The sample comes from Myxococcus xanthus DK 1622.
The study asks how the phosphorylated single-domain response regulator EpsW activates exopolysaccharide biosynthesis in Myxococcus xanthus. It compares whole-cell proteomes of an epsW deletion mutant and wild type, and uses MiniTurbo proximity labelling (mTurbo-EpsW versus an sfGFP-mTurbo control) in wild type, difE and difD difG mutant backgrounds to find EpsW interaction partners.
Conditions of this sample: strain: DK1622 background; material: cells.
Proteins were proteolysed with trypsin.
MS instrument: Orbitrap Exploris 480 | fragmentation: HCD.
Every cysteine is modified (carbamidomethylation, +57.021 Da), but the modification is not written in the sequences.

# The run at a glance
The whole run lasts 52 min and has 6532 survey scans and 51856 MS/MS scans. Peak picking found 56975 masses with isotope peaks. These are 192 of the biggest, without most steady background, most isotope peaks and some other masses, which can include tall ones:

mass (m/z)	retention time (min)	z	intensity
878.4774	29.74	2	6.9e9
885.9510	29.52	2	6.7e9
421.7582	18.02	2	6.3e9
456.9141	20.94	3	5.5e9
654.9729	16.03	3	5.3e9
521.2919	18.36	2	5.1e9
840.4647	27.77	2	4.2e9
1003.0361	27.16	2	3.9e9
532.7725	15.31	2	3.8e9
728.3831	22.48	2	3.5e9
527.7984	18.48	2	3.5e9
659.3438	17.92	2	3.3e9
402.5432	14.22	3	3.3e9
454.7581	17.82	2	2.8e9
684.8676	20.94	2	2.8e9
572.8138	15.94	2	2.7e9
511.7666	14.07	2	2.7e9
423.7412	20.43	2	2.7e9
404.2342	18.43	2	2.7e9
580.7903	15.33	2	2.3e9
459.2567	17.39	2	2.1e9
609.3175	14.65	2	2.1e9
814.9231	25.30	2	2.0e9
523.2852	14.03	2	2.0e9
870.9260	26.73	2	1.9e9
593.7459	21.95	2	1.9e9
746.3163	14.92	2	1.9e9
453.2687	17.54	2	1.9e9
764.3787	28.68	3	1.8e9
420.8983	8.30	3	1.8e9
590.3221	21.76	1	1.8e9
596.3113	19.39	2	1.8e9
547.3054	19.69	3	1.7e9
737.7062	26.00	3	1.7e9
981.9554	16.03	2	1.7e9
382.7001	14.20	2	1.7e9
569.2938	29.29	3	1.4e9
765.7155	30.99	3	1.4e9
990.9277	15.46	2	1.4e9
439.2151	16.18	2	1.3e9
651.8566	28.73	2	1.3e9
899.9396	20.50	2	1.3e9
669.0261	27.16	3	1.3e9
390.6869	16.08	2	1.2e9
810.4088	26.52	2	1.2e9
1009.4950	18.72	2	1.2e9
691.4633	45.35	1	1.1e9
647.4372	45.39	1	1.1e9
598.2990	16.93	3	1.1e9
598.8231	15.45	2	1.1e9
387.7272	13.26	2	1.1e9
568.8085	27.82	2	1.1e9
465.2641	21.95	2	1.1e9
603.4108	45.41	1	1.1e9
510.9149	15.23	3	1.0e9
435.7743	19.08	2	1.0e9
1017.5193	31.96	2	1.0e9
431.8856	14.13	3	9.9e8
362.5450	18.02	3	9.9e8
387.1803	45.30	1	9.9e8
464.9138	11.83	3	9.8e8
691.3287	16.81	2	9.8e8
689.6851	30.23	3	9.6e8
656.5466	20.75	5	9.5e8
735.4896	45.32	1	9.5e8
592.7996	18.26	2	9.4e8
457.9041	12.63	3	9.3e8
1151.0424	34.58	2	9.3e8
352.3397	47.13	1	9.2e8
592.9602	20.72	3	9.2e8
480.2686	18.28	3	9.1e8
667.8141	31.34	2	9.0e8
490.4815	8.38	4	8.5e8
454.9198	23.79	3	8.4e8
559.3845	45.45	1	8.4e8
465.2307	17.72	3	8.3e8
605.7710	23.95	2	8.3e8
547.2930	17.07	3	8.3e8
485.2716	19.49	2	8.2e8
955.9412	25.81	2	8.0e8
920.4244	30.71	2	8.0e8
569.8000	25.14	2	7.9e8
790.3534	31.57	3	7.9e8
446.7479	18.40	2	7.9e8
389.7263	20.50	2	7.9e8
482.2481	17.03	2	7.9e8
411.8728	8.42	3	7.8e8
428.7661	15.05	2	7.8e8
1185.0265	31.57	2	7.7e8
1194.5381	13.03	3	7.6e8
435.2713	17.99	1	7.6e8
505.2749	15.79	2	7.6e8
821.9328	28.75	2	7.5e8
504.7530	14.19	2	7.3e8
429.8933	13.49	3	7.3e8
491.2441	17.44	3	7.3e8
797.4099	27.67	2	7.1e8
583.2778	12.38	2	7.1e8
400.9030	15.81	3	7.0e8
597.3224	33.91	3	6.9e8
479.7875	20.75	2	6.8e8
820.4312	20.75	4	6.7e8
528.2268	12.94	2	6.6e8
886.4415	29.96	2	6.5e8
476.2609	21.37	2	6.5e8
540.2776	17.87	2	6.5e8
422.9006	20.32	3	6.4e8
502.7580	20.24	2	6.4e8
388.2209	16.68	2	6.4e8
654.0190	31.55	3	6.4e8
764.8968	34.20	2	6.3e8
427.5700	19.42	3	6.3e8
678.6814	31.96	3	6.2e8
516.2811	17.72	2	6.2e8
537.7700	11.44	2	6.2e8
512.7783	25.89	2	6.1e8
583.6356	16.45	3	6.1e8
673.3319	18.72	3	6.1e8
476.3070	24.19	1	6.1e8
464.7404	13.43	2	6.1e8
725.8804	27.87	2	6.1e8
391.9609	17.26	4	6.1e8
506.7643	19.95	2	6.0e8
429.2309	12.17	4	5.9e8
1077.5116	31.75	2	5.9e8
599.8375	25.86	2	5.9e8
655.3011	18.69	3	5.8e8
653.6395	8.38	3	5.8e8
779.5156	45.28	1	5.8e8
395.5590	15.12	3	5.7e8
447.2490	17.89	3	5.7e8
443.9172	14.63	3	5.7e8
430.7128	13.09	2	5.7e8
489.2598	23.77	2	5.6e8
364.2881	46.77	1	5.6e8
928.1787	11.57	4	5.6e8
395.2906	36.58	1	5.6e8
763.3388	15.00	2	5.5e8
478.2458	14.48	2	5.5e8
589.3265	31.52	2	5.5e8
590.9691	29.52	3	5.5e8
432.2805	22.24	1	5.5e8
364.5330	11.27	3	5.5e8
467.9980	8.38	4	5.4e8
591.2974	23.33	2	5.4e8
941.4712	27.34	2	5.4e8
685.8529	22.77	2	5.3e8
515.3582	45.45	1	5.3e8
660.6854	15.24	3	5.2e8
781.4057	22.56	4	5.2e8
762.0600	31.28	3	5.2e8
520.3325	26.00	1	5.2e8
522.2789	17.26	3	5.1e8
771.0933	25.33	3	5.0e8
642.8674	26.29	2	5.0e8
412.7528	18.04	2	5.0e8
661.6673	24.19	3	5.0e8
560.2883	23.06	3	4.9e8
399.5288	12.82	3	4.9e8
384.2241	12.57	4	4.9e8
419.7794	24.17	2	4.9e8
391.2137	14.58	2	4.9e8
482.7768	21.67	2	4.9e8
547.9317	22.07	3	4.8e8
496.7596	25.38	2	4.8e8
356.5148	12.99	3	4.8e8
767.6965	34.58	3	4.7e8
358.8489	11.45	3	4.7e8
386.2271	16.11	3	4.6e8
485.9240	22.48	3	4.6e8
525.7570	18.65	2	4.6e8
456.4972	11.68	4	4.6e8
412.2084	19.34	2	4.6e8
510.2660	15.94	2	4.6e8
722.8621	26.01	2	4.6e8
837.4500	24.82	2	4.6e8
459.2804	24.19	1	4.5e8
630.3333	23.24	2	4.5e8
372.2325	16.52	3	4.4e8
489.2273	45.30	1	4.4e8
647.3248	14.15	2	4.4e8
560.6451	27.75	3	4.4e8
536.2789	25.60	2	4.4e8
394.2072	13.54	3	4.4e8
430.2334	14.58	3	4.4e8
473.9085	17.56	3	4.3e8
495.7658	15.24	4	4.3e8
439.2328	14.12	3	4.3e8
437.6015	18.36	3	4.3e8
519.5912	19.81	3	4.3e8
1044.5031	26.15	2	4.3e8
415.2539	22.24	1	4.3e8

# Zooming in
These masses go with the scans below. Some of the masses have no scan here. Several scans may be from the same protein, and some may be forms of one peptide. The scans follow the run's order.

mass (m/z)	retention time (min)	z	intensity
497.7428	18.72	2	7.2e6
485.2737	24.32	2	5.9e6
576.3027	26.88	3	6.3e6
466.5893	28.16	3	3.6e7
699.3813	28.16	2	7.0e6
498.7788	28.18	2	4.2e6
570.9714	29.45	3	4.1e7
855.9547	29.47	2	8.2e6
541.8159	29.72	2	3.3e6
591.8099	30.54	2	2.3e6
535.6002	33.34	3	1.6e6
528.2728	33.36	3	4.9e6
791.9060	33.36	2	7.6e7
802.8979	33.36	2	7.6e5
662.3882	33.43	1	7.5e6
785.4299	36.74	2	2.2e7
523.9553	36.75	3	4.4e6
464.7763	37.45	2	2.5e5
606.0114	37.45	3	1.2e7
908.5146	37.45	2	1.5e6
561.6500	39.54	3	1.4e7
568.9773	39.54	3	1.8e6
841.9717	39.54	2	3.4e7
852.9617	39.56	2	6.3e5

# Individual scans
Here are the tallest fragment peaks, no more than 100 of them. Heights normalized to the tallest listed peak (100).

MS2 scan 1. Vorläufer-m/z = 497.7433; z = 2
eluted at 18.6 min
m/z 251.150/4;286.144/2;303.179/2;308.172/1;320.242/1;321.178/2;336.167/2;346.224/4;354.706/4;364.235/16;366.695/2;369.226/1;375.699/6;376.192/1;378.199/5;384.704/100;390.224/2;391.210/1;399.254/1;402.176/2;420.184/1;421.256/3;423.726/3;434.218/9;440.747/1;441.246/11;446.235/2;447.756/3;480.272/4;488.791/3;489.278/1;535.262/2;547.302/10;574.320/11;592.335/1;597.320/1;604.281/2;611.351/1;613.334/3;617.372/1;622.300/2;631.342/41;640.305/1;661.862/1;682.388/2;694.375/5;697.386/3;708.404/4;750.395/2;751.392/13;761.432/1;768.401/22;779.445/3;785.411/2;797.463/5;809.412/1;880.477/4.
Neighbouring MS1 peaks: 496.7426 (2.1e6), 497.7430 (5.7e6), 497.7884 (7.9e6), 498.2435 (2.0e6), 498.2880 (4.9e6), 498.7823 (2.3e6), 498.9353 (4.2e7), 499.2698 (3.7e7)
Sequence: GGEGFIMQR
Est. probability: 90%
Lower-ranked matches: none close
From: TIGR00266 family protein (MXAN_0412, Q1DF90)
Fragment assignments:
m/z 303.179: y2
m/z 434.218: y3
m/z 547.302: y4
m/z 694.375: y5
m/z 751.392: y6

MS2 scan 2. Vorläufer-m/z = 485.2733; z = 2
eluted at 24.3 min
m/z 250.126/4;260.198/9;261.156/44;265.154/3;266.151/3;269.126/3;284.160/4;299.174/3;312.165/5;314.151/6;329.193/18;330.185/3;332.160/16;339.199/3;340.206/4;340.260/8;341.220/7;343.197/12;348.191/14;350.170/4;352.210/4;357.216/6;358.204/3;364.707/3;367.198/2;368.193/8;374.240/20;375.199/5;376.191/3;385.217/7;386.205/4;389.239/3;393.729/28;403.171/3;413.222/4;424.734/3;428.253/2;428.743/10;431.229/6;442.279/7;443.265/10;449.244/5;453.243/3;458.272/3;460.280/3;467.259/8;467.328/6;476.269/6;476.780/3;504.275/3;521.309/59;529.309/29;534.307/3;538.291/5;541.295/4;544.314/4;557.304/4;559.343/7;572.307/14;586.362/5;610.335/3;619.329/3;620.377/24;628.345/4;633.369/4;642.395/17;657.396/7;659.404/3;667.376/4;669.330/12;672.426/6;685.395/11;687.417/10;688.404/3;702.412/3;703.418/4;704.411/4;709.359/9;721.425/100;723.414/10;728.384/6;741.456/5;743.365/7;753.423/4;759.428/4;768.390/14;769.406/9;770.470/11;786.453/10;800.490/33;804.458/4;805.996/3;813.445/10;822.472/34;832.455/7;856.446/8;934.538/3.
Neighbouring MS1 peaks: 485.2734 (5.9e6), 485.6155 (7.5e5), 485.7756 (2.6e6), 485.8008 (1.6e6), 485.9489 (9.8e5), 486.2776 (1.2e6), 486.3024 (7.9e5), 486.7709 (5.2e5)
Sequence: FTTVFLNK
Est. probability: 99%
Lower-ranked matches: none close
From: TIGR00266 family protein (MXAN_0412, Q1DF90)
Fragment assignments:
m/z 261.156: y2
m/z 330.185: int. TVF-18
m/z 332.160: b3-18
m/z 348.191: int. TVF
m/z 350.170: b3
m/z 352.210: y6-18^2
m/z 357.216: y3-17
m/z 374.240: y3
m/z 431.229: b4-18
m/z 449.244: b4
m/z 476.269: precursor-18^2
m/z 521.309: y4
m/z 620.377: y5
m/z 703.418: y6-18
m/z 721.425: y6
m/z 804.458: y7-18
m/z 822.472: y7

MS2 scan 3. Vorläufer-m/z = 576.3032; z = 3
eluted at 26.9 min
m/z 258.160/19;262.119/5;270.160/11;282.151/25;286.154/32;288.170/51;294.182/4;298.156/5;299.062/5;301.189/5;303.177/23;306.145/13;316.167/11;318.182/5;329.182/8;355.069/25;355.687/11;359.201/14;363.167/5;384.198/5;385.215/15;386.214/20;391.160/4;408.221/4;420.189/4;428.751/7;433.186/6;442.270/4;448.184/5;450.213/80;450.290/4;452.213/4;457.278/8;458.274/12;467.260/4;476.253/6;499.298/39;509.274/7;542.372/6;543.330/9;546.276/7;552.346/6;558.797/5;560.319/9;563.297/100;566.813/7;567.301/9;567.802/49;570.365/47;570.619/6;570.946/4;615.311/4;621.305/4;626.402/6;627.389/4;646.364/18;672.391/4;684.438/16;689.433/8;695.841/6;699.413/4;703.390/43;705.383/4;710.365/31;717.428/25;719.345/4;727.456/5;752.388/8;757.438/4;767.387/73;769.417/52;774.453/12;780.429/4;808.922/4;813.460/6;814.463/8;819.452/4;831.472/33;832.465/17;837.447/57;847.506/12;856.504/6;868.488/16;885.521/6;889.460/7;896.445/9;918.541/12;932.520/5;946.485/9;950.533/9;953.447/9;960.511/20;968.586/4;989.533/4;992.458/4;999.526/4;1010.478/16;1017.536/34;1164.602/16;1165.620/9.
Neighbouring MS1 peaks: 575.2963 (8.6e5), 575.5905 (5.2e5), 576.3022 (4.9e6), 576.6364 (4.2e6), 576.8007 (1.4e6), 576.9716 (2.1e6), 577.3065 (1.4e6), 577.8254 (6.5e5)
Sequence: KLGTGLFGGEGFIM[Oxidation]QR
Est. probability: 99%
Lower-ranked matches: none close
From: TIGR00266 family protein (MXAN_0412, Q1DF90)
Fragment assignments:
m/z 262.119: int. FGG
m/z 282.151: y4^2
m/z 286.154: y2-17
m/z 303.177: y2
m/z 318.182: int. GLF
m/z 329.182: int. LGTG
m/z 355.687: y5^2
m/z 384.198: y6^2
m/z 386.214: y3-64
m/z 391.160: int. FGGE
m/z 433.186: y3-17
m/z 450.213: y3
m/z 457.278: b5
m/z 499.298: y4-64
m/z 509.274: b11^2
m/z 546.276: y4-17
m/z 552.346: b6-18
m/z 563.297: y4
m/z 570.365: b6
m/z 570.619: precursor-17^3
m/z 646.364: y5-64
m/z 689.433: a7
m/z 699.413: b7-18
m/z 703.390: y6-64
m/z 710.365: y5
m/z 717.428: b7
m/z 767.387: y6
m/z 774.453: b8
m/z 813.460: b9-18
m/z 831.472: b9
m/z 932.520: a10
m/z 953.447: y8
m/z 960.511: b10
m/z 992.458: y9-18
m/z 999.526: b11-18
m/z 1010.478: y9
m/z 1017.536: b11
m/z 1164.602: b12

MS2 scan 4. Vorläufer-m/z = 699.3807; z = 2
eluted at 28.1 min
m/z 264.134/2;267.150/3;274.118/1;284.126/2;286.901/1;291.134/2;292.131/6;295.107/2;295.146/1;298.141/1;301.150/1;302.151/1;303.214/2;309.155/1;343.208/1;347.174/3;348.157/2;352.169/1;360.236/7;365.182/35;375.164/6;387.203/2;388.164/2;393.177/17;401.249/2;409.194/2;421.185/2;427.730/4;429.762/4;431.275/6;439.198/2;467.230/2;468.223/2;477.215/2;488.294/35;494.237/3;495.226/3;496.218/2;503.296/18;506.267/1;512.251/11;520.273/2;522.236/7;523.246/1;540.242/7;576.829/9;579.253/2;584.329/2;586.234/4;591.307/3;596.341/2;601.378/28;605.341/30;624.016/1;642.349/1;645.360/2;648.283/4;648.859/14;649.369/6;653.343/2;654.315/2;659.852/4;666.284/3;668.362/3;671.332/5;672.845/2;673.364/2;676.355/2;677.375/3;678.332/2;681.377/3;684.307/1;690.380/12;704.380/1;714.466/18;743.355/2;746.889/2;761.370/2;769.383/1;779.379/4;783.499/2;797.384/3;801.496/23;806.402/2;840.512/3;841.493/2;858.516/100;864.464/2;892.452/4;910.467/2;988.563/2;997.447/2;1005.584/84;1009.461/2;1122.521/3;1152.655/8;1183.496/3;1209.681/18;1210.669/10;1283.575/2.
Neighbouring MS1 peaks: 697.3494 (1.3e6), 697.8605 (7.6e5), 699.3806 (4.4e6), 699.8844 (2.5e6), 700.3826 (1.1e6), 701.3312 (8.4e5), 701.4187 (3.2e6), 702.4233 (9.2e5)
Sequence: TSGFFGSLLGAGKR
Est. probability: 99%
Lower-ranked matches: none close
From: TIGR00266 family protein (MXAN_0412, Q1DF90)
Fragment assignments:
m/z 267.150: int. FF-28
m/z 274.118: int. SGF-18
m/z 292.131: int. SGF
m/z 295.146: int. FF
m/z 303.214: y2
m/z 343.208: y3-17
m/z 352.169: int. GFF
m/z 360.236: y3
m/z 365.182: a4
m/z 375.164: b4-18
m/z 393.177: b4
m/z 401.249: y8^2
m/z 429.762: y9^2
m/z 431.275: y4
m/z 439.198: int. SGFF
m/z 488.294: y5
m/z 503.296: y10^2
m/z 512.251: a5
m/z 522.236: b5-18
m/z 540.242: b5
m/z 576.829: y11^2
m/z 579.253: b6-18
m/z 596.341: y12-18^2
m/z 601.378: y6
m/z 605.341: y12^2
m/z 648.859: y13^2
m/z 666.284: b7-18
m/z 690.380: precursor-18^2
m/z 714.466: y7
m/z 769.383: a8
m/z 779.379: b8-18
m/z 797.384: b8
m/z 801.496: y8
m/z 840.512: y9-18
m/z 841.493: y9-17
m/z 858.516: y9
m/z 892.452: b9-18
m/z 910.467: b9
m/z 988.563: y10-17
m/z 1005.584: y10
m/z 1152.655: y11
m/z 1209.681: y12

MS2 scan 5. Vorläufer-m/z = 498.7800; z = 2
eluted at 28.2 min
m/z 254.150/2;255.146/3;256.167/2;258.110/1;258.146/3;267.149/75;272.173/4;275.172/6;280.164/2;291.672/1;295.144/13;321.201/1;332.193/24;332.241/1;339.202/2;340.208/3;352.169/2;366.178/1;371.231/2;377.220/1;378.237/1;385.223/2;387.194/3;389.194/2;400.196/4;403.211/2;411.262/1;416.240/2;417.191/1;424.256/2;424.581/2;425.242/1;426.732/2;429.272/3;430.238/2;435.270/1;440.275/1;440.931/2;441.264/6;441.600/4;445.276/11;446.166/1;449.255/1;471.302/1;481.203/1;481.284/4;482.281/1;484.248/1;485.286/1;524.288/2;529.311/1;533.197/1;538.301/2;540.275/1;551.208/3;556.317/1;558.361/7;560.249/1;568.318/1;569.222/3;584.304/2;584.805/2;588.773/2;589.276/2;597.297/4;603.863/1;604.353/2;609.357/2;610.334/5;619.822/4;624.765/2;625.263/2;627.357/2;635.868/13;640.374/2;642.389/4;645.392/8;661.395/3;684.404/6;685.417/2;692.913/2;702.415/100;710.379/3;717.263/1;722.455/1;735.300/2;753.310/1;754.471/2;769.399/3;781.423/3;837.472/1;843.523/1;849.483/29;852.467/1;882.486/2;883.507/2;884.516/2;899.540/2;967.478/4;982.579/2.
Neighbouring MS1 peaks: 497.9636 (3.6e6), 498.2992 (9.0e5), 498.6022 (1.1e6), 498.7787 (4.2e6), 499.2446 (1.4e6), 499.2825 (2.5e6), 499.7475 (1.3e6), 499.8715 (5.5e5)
Sequence: FFGSLLGAGK
Est. probability: 99%
Lower-ranked matches: none close
From: TIGR00266 family protein (MXAN_0412, Q1DF90)
Fragment assignments:
m/z 258.146: y3-17
m/z 267.149: a2
m/z 275.172: y3
m/z 295.144: b2
m/z 332.193: y4
m/z 352.169: b3
m/z 371.231: int. GSLL
m/z 416.240: y9-18^2
m/z 425.242: y9^2
m/z 445.276: y5
m/z 558.361: y6
m/z 645.392: y7
m/z 684.404: y8-18
m/z 702.415: y8
m/z 849.483: y9

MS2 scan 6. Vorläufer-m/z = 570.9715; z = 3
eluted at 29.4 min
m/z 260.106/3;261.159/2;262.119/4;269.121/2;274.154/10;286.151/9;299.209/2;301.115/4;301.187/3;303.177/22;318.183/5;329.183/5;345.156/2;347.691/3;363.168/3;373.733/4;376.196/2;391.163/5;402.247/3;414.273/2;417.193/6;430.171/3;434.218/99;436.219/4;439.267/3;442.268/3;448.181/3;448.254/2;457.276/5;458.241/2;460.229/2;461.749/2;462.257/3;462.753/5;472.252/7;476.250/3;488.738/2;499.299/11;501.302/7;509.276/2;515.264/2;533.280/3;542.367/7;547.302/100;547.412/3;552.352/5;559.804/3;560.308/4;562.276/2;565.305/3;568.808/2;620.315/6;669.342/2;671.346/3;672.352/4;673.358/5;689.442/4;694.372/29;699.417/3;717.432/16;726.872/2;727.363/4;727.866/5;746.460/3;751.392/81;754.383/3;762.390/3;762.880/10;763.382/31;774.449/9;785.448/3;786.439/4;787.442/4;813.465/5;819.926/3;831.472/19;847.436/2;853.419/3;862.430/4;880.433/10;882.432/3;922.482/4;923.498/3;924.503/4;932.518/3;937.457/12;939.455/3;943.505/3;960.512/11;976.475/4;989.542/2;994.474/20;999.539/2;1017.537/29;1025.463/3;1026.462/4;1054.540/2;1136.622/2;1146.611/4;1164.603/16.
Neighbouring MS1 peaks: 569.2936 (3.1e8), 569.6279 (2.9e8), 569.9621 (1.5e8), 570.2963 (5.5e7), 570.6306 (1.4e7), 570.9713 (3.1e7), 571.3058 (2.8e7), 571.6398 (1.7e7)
Compared with scan 3, the neutral mass is about 16.00 Da lighter. Shared peaks include that scan's b7, b8, b9, b10, b11, b11^2, b12 and y2. Shifted by that mass, divided by the ion's charge: that scan's y3 to 434.218, y4 to 547.302, y4^2 to 274.154, y5 to 694.372, y5^2 to 347.691.
Sequence: KLGTGLFGGEGFIMQR
Est. probability: 99%
Lower-ranked matches: none close
From: TIGR00266 family protein (MXAN_0412, Q1DF90)
Fragment assignments:
m/z 260.106: int. MQ
m/z 261.159: int. LF
m/z 262.119: int. FGG
m/z 274.154: y4^2
m/z 286.151: y2-17
m/z 299.209: b3
m/z 301.115: int. GGEG
m/z 303.177: y2
m/z 318.183: int. GLF
m/z 329.183: int. LGTG
m/z 347.691: y5^2
m/z 376.196: y6^2
m/z 391.163: int. FGGE
m/z 417.193: y3-17
m/z 434.218: y3
m/z 439.267: b5-18
m/z 457.276: b5
m/z 460.229: y8-18^2
m/z 472.252: b10-17^2
m/z 488.738: y9-18^2
m/z 509.276: b11^2
m/z 547.302: y4
m/z 552.352: b6-18
m/z 562.276: y10-18^2
m/z 694.372: y5
m/z 699.417: b7-18
m/z 717.432: b7
m/z 746.460: a8
m/z 751.392: y6
m/z 774.449: b8
m/z 813.465: b9-18
m/z 831.472: b9
m/z 862.430: y7-18
m/z 880.433: y7
m/z 932.518: a10
m/z 937.457: y8
m/z 960.512: b10
m/z 976.475: y9-18
m/z 989.542: a11
m/z 994.474: y9
m/z 1017.537: b11
m/z 1164.603: b12

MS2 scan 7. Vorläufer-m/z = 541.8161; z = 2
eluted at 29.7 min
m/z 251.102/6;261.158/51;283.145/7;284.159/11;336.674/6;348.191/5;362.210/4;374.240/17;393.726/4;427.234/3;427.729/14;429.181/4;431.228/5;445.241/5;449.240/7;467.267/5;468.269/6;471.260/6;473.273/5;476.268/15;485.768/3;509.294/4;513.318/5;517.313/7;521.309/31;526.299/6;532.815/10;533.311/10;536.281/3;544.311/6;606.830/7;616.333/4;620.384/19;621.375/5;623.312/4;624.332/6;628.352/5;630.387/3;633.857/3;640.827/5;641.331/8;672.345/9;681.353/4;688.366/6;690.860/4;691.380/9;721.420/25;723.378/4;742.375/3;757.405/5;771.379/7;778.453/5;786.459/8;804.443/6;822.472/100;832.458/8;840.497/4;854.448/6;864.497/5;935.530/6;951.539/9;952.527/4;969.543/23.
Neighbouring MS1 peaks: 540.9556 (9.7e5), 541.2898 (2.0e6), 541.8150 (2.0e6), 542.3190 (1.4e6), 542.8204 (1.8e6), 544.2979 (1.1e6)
Relative to scan 2, this peptide measures about 113.09 Da heavier. Recurring here: that scan's y3, y4, y5 and y6.
Sequence: LFTTVFLNK
Est. probability: 99%
Lower-ranked matches: none close
From: TIGR00266 family protein (MXAN_0412, Q1DF90)
Fragment assignments:
m/z 261.158: b2
m/z 348.191: int. TVF
m/z 362.210: b3
m/z 374.240: y3
m/z 445.241: b4-18
m/z 449.240: int. FTTV
m/z 476.268: y8-18^2
m/z 521.309: y4
m/z 532.815: precursor-18^2
m/z 533.311: precursor-17^2
m/z 544.311: b5-18
m/z 620.384: y5
m/z 691.380: b6-18
m/z 721.420: y6
m/z 822.472: b7
m/z 951.539: y8-18
m/z 952.527: y8-17
m/z 969.543: y8

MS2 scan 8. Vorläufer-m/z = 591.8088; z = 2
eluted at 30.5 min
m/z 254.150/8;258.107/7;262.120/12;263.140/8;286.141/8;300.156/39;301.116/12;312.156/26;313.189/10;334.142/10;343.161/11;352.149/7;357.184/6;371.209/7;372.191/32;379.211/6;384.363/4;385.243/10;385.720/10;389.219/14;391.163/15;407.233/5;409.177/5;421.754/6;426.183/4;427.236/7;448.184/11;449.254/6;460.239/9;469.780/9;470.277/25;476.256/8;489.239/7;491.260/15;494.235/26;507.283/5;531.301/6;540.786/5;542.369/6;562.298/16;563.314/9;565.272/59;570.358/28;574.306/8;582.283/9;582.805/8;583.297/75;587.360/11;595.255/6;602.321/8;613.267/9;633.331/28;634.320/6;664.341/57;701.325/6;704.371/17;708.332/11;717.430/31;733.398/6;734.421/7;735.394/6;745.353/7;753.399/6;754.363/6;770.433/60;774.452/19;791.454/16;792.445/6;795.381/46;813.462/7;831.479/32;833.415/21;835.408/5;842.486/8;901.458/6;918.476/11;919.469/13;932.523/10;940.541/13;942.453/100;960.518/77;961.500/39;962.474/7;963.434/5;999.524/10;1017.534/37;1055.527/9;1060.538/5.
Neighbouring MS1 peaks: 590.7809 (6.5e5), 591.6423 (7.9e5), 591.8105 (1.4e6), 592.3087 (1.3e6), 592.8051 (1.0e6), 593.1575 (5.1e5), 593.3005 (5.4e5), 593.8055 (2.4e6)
Against scan 6, the neutral mass is about 528.29 Da lighter. The peaks in common include scan 6's b7, b8, b9, b10 and b11. Shifted by that mass: that scan's y7 to 352.149 (y3 here), y8 to 409.177 (y4 here).
Sequence: KLGTGLFGGEGF
Est. probability: 98%
Lower-ranked matches: none close
From: TIGR00266 family protein (MXAN_0412, Q1DF90)
Fragment assignments:
m/z 262.120: int. FGG
m/z 301.116: int. GGEG
m/z 334.142: y3-18
m/z 352.149: y3
m/z 379.211: b8-17^2
m/z 391.163: y4-18
m/z 407.233: b9-18^2
m/z 409.177: y4
m/z 448.184: y5-18
m/z 542.369: a6
m/z 570.358: b6
m/z 582.805: precursor-18^2
m/z 583.297: precursor-17^2
m/z 595.255: y6-18
m/z 613.267: y6
m/z 708.332: y7-18
m/z 717.430: b7
m/z 774.452: b8
m/z 813.462: b9-18
m/z 831.479: b9
m/z 932.523: a10
m/z 960.518: b10
m/z 999.524: b11-18
m/z 1017.534: b11

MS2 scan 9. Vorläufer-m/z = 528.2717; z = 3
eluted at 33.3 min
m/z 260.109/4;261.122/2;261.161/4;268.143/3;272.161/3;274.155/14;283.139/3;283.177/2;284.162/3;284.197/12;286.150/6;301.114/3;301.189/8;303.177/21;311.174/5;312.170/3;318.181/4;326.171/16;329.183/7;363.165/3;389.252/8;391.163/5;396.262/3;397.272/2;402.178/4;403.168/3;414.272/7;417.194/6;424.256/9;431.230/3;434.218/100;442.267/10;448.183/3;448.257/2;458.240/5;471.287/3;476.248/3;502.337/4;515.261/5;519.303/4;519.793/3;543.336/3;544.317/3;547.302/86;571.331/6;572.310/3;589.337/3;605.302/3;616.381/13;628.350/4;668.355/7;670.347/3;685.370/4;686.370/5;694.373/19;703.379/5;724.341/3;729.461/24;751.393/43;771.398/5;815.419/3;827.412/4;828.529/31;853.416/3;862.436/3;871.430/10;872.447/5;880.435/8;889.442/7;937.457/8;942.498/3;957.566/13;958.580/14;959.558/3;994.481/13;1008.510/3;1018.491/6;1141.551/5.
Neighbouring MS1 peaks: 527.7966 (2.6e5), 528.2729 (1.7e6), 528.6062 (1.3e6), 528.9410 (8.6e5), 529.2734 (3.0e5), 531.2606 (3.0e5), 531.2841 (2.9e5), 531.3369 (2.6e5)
Compared with scan 6, the neutral mass is about 128.10 Da lighter. Shared peaks include scan 6's y3, y4, y4^2, y5, y6, y7, y8 and y9. Shifted by that mass: that scan's b5 to 329.183 (b4 here), b7 to 589.337 (b6 here), b9 to 703.379 (b8 here), b11 to 889.442 (b10 here).
Sequence: LGTGLFGGEGFIMQR
Est. probability: 99%
Lower-ranked matches: none close
From: TIGR00266 family protein (MXAN_0412, Q1DF90)
Fragment assignments:
m/z 260.109: int. MQ
m/z 261.161: int. LF
m/z 272.161: b3
m/z 274.155: y4^2
m/z 286.150: y2-17
m/z 301.114: int. GGEG
m/z 301.189: a4
m/z 303.177: y2
m/z 311.174: b4-18
m/z 318.181: int. GLF
m/z 329.183: b4
m/z 391.163: int. FGGE
m/z 414.272: a5
m/z 417.194: y3-17
m/z 424.256: b5-18
m/z 434.218: y3
m/z 442.267: b5
m/z 547.302: y4
m/z 571.331: b6-18
m/z 589.337: b6
m/z 628.350: b7-18
m/z 685.370: b8-18
m/z 694.373: y5
m/z 703.379: b8
m/z 751.393: y6
m/z 871.430: b10-18
m/z 880.435: y7
m/z 889.442: b10
m/z 937.457: y8
m/z 994.481: y9
m/z 1018.491: b11-18
m/z 1141.551: y10

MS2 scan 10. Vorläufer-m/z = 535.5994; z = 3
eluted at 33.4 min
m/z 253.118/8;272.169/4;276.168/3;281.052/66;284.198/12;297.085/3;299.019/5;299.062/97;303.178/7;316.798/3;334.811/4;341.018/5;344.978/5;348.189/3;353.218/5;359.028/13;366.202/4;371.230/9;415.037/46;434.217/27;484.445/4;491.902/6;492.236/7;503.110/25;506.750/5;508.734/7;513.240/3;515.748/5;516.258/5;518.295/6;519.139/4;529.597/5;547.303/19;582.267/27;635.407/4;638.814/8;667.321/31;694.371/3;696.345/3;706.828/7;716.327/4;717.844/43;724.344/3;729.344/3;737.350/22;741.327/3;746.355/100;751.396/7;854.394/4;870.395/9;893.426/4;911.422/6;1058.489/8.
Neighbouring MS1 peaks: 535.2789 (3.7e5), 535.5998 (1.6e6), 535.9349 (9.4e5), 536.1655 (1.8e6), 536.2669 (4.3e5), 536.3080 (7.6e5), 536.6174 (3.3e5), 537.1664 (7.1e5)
Against scan 9, this peptide measures about 21.98 Da heavier. Shared peaks include scan 9's y2, y3, y4, y5 and y6. Moved by the same mass: scan 9's b10 to 911.422.
Sequence: LGTGLFGGEGFIMQR + a sodium ion in place of a proton (+21.982 Da) (site open)
Est. probability: 90%
Lower-ranked matches: none close
From: TIGR00266 family protein (MXAN_0412, Q1DF90)
Fragment assignments:
m/z 303.178: y2
m/z 434.217: y3
m/z 508.734: y9^2
m/z 529.597: precursor-18^3
m/z 547.303: y4
m/z 582.267: y10^2
m/z 638.814: y11^2
m/z 667.321: y12^2
m/z 694.371: y5
m/z 717.844: y13^2
m/z 737.350: y14-18^2
m/z 746.355: y14^2
m/z 751.396: y6
m/z 854.394: b9
m/z 911.422: b10
m/z 1058.489: b11

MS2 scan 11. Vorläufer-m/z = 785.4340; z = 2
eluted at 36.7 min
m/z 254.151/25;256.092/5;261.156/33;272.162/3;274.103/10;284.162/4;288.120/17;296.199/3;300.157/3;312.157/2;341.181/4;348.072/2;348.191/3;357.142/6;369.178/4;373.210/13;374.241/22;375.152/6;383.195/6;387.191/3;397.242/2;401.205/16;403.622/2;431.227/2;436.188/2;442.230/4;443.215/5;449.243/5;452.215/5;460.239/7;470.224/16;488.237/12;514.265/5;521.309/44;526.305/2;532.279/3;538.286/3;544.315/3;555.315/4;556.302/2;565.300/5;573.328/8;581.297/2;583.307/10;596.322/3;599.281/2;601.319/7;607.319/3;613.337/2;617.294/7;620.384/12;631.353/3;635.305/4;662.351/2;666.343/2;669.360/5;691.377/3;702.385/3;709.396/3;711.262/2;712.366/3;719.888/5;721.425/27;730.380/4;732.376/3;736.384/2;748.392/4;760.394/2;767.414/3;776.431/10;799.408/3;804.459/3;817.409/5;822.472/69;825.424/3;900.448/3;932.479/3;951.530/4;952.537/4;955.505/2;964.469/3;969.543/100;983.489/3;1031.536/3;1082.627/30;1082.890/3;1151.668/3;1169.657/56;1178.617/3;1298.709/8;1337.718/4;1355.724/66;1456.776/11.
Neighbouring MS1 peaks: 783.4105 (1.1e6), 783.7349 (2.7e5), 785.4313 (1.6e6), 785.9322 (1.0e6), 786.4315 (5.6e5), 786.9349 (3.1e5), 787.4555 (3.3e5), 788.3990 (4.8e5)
Relative to scan 7, this peptide measures about 487.24 Da heavier. Shared peaks include that scan's y3, y4, y5, y6 and y8. Moved by the same mass: scan 7's b2 to 748.392 (b7 here).
Sequence: LTGESLFTTVFLNK
Est. probability: 90%
Lower-ranked matches: none close
From: TIGR00266 family protein (MXAN_0412, Q1DF90)
Fragment assignments:
m/z 254.151: b3-18
m/z 256.092: int. GES-18
m/z 261.156: y2
m/z 272.162: b3
m/z 274.103: int. GES
m/z 288.120: int. TGE
m/z 348.191: int. SLF
m/z 373.210: a4
m/z 374.241: y3
m/z 375.152: int. TGES
m/z 383.195: b4-18
m/z 387.191: int. GESL
m/z 401.205: b4
m/z 449.243: int. SLFT
m/z 460.239: a5
m/z 470.224: b5-18
m/z 488.237: b5
m/z 521.309: y4
m/z 573.328: a6
m/z 583.307: b6-18
m/z 601.319: b6
m/z 620.384: y5
m/z 669.360: y12-18^2
m/z 719.888: y13-18^2
m/z 721.425: y6
m/z 730.380: b7-18
m/z 748.392: b7
m/z 776.431: precursor-18^2
m/z 804.459: y7-18
m/z 822.472: y7
m/z 932.479: b9-18
m/z 951.530: y8-18
m/z 952.537: y8-18 iso1
m/z 969.543: y8
m/z 1031.536: b10-18
m/z 1082.627: y9
m/z 1169.657: y10
m/z 1178.617: b11-18
m/z 1298.709: y11
m/z 1337.718: y12-18
m/z 1355.724: y12
m/z 1456.776: y13

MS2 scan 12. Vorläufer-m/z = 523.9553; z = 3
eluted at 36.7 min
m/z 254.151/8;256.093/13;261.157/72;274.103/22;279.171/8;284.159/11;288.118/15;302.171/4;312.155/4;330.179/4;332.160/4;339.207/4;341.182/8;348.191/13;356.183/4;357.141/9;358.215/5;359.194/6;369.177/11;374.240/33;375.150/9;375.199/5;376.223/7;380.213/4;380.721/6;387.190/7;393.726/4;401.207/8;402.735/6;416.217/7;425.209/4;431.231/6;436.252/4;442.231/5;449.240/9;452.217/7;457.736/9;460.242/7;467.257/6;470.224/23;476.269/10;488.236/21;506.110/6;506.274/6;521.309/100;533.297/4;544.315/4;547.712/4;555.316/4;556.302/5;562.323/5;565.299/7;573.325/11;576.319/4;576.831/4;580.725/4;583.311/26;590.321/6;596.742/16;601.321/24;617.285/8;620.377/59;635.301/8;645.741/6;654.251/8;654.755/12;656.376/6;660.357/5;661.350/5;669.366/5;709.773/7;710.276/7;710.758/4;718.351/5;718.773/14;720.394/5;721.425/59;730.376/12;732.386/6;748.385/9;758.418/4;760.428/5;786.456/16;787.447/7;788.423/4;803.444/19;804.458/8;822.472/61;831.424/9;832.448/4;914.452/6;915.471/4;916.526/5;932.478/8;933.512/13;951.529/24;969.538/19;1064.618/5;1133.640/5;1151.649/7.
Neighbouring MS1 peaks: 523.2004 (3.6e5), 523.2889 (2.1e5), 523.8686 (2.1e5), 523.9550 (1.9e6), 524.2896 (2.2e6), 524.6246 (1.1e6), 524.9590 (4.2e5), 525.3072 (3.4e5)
The same neutral mass as scan 11, at another charge and at about the same time. Recurring here: scan 11's b7, y2, y3, y4, y5, y6, y7 and y8.
Sequence: LTGESLFTTVFLNK
Est. probability: 99%
Lower-ranked matches: none close
From: TIGR00266 family protein (MXAN_0412, Q1DF90)
Fragment assignments:
m/z 254.151: b3-18
m/z 256.093: int. GES-18
m/z 261.157: y2
m/z 274.103: int. GES
m/z 284.159: int. TTV-18
m/z 288.118: int. TGE
m/z 302.171: int. TTV
m/z 330.179: int. SLF-18
m/z 348.191: int. SLF
m/z 374.240: y3
m/z 375.150: int. TGES
m/z 387.190: int. GESL
m/z 401.207: b4
m/z 402.735: y7-18^2
m/z 449.240: int. SLFT
m/z 460.242: a5
m/z 470.224: b5-18
m/z 476.269: y8-18^2
m/z 488.236: b5
m/z 521.309: y4
m/z 573.325: a6
m/z 583.311: b6-18
m/z 601.321: b6
m/z 620.377: y5
m/z 669.366: y12-18^2
m/z 720.394: a7
m/z 721.425: y6
m/z 730.376: b7-18
m/z 748.385: b7
m/z 804.458: y7-18
m/z 822.472: y7
m/z 831.424: b8-18
m/z 932.478: b9-18
m/z 951.529: y8-18
m/z 969.538: y8
m/z 1064.618: y9-18
m/z 1151.649: y10-18

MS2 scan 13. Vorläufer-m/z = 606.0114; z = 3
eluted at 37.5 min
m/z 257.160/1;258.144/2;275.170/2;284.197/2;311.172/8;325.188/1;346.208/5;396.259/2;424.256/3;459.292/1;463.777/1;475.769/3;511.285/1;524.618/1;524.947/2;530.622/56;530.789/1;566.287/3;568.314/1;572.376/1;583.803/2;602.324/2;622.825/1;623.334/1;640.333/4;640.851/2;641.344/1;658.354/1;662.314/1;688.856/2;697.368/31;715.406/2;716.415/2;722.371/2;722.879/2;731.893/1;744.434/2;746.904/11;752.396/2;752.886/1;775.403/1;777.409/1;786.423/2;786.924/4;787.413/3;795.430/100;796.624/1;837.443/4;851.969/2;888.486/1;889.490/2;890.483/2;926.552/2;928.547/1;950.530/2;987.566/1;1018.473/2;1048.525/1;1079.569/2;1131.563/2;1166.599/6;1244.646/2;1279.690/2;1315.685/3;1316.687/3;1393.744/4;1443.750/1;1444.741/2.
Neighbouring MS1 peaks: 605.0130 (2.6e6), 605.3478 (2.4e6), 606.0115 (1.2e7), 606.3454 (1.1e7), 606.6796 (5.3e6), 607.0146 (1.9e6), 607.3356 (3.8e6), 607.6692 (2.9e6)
Sequence: IIPVNLSELGGELIAQK plus a sodium ion in place of a proton (+21.982 Da), site not determined
Est. probability: 90%
Lower-ranked matches: none close
From: TIGR00266 family protein (MXAN_0412, Q1DF90)
Fragment assignments:
m/z 257.160: y2-18
m/z 258.144: y2-17
m/z 275.170: y2
m/z 311.172: int. PVN
m/z 346.208: y3
m/z 424.256: int. IPVN
m/z 459.292: y4
m/z 475.769: y9^2
m/z 511.285: int. PVNLS
m/z 530.622: y15^3
m/z 568.314: y16^3
m/z 572.376: y5
m/z 583.803: y11^2
m/z 640.333: int. PVNLSE
m/z 688.856: y13-17^2
m/z 697.368: y13^2
m/z 746.904: y14^2
m/z 786.423: y15-18^2
m/z 786.924: y15-17^2
m/z 795.430: y15^2
m/z 837.443: y8
m/z 851.969: y16^2
m/z 950.530: y9
m/z 1079.569: y10
m/z 1166.599: y11
m/z 1244.646: b12
m/z 1279.690: y12
m/z 1393.744: y13

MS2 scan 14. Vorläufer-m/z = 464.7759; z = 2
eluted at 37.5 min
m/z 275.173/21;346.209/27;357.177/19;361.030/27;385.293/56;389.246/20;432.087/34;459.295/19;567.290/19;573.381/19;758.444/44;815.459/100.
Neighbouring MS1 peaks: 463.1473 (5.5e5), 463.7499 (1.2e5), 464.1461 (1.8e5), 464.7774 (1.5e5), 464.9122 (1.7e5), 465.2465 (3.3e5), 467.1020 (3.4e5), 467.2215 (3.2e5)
Against scan 13, the neutral mass is about 887.48 Da lighter. The two peak together, so the shorter may have broken off the longer in the ion source. Shared peaks include scan 13's y2, y3 and y4. Shifted by that mass: that scan's b12 to 357.177 (b4 here).
Sequence: LGGELIAQK
Est. probability: 99%
Lower-ranked matches: none close
From: TIGR00266 family protein (MXAN_0412, Q1DF90)
Fragment assignments:
m/z 275.173: y2
m/z 346.209: y3
m/z 357.177: b4
m/z 459.295: y4
m/z 758.444: y7
m/z 815.459: y8

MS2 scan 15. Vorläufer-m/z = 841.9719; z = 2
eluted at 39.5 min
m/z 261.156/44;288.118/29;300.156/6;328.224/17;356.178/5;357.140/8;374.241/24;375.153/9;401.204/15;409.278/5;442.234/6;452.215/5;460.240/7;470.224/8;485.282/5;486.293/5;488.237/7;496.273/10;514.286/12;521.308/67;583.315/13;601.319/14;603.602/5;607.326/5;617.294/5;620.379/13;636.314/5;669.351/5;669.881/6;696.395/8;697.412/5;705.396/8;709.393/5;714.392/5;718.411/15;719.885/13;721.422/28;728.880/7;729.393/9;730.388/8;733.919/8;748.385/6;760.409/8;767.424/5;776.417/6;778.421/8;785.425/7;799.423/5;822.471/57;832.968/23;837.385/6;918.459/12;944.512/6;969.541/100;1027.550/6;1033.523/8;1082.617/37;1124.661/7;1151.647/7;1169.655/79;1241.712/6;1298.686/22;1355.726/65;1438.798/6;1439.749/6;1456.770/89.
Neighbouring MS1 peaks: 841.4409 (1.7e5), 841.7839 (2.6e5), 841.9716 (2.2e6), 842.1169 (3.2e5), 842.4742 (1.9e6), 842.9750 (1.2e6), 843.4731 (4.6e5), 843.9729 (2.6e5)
Against scan 11, the neutral mass is about 113.08 Da heavier. Recurring here: that scan's y6, y7, y8, y9, y10, y11, y12 and y13. Moved by the same mass: scan 11's b4 to 514.286 (b5 here), b5 to 601.319 (b6 here), b6 to 714.392 (b7 here).
Sequence: LLTGESLFTTVFLNK
Est. probability: 99%
Lower-ranked matches: none close
From: TIGR00266 family protein (MXAN_0412, Q1DF90)
Fragment assignments:
m/z 261.156: y2
m/z 288.118: int. TGE
m/z 328.224: b3
m/z 374.241: y3
m/z 375.153: int. TGES
m/z 401.204: int. LTGE
m/z 485.282: y8^2
m/z 486.293: a5
m/z 496.273: b5-18
m/z 514.286: b5
m/z 521.308: y4
m/z 583.315: b6-18
m/z 601.319: b6
m/z 620.379: y5
m/z 669.351: y12-18^2
m/z 696.395: b7-18
m/z 714.392: b7
m/z 719.885: y13-18^2
m/z 721.422: y6
m/z 728.880: y13^2
m/z 776.417: y14-18^2
m/z 785.425: y14^2
m/z 822.471: y7
m/z 832.968: precursor-18^2
m/z 944.512: b9-18
m/z 969.541: y8
m/z 1082.617: y9
m/z 1151.647: y10-18
m/z 1169.655: y10
m/z 1298.686: y11
m/z 1355.726: y12
m/z 1439.749: y13-17
m/z 1456.770: y13

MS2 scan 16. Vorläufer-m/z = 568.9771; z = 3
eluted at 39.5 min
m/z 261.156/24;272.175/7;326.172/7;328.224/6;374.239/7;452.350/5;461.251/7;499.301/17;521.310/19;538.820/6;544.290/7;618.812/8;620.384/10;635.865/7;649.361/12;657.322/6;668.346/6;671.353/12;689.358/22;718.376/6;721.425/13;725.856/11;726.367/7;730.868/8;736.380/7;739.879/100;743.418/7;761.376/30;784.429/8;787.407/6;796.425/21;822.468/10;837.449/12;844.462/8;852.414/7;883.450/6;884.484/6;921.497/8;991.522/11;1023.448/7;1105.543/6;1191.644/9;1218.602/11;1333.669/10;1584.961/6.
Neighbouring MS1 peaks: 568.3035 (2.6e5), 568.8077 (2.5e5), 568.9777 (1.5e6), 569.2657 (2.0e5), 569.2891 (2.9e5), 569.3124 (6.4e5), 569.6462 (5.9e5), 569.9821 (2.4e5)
Relative to scan 15, the neutral mass is about 21.98 Da heavier. Shared peaks include that scan's b3, y2, y3, y4, y5, y6 and y7. Moved by the same mass, divided by the ion's charge: that scan's b7 to 736.380, y13^2 to 739.879, y14^2 to 796.425.
Sequence: LLTGESLFTTVFLNK and a sodium ion in place of a proton (+21.982 Da), position not fixed by the fragments
Est. probability: 90%
Lower-ranked matches: none close
From: TIGR00266 family protein (MXAN_0412, Q1DF90)
Fragment assignments:
m/z 261.156: y2
m/z 328.224: b3
m/z 374.239: y3
m/z 521.310: y4
m/z 620.384: y5
m/z 689.358: y12^2
m/z 718.376: b7-18
m/z 721.425: y6
m/z 730.868: y13-18^2
m/z 736.380: b7
m/z 739.879: y13^2
m/z 787.407: y14-18^2
m/z 796.425: y14^2
m/z 822.468: y7
m/z 883.450: b8

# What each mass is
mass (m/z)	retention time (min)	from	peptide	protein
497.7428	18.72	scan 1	GGEGFIMQR	TIGR00266 family protein (Q1DF90)
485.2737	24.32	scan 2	FTTVFLNK	TIGR00266 family protein (Q1DF90)
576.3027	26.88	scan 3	KLGTGLFGGEGFIM[Oxidation]QR	TIGR00266 family protein (Q1DF90)
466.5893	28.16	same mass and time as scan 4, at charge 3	TSGFFGSLLGAGKR	TIGR00266 family protein (Q1DF90)
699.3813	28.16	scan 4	TSGFFGSLLGAGKR	TIGR00266 family protein (Q1DF90)
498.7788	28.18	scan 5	FFGSLLGAGK	TIGR00266 family protein (Q1DF90)
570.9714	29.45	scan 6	KLGTGLFGGEGFIMQR	TIGR00266 family protein (Q1DF90)
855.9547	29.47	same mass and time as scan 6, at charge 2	KLGTGLFGGEGFIMQR	TIGR00266 family protein (Q1DF90)
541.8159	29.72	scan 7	LFTTVFLNK	TIGR00266 family protein (Q1DF90)
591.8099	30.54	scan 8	KLGTGLFGGEGF	TIGR00266 family protein (Q1DF90)
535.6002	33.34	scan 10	LGTGLFGGEGFIMQR and a sodium ion in place of a proton (+21.982 Da), position not fixed by the fragments	TIGR00266 family protein (Q1DF90)
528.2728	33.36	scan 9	LGTGLFGGEGFIMQR	TIGR00266 family protein (Q1DF90)
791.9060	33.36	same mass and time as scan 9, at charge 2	LGTGLFGGEGFIMQR	TIGR00266 family protein (Q1DF90)
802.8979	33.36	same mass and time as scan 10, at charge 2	LGTGLFGGEGFIMQR with a sodium ion in place of a proton (+21.982 Da) (unlocalised)	TIGR00266 family protein (Q1DF90)
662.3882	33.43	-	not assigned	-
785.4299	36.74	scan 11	LTGESLFTTVFLNK	TIGR00266 family protein (Q1DF90)
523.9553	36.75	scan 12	LTGESLFTTVFLNK	TIGR00266 family protein (Q1DF90)
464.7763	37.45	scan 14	LGGELIAQK	TIGR00266 family protein (Q1DF90)
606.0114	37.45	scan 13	IIPVNLSELGGELIAQK with a sodium ion in place of a proton (+21.982 Da); the site is not settled	TIGR00266 family protein (Q1DF90)
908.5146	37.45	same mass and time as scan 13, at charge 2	IIPVNLSELGGELIAQK plus a sodium ion in place of a proton (+21.982 Da), site not determined	TIGR00266 family protein (Q1DF90)
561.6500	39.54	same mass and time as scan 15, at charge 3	LLTGESLFTTVFLNK	TIGR00266 family protein (Q1DF90)
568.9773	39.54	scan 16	LLTGESLFTTVFLNK with a sodium ion in place of a proton (+21.982 Da) (unlocalised)	TIGR00266 family protein (Q1DF90)
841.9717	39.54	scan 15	LLTGESLFTTVFLNK	TIGR00266 family protein (Q1DF90)
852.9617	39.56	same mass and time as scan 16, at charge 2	LLTGESLFTTVFLNK with a sodium ion in place of a proton (+21.982 Da) (unlocalised)	TIGR00266 family protein (Q1DF90)

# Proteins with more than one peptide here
- Scans 1, 2, 3, 4, 5, 6, 7, 8, 9, 10, 11, 12, 13, 14, 15 and 16: 12 peptides of TIGR00266 family protein (MXAN_0412, Q1DF90). These scans cover residues 56-84, 102-118 and 137-152 of its 265 residues.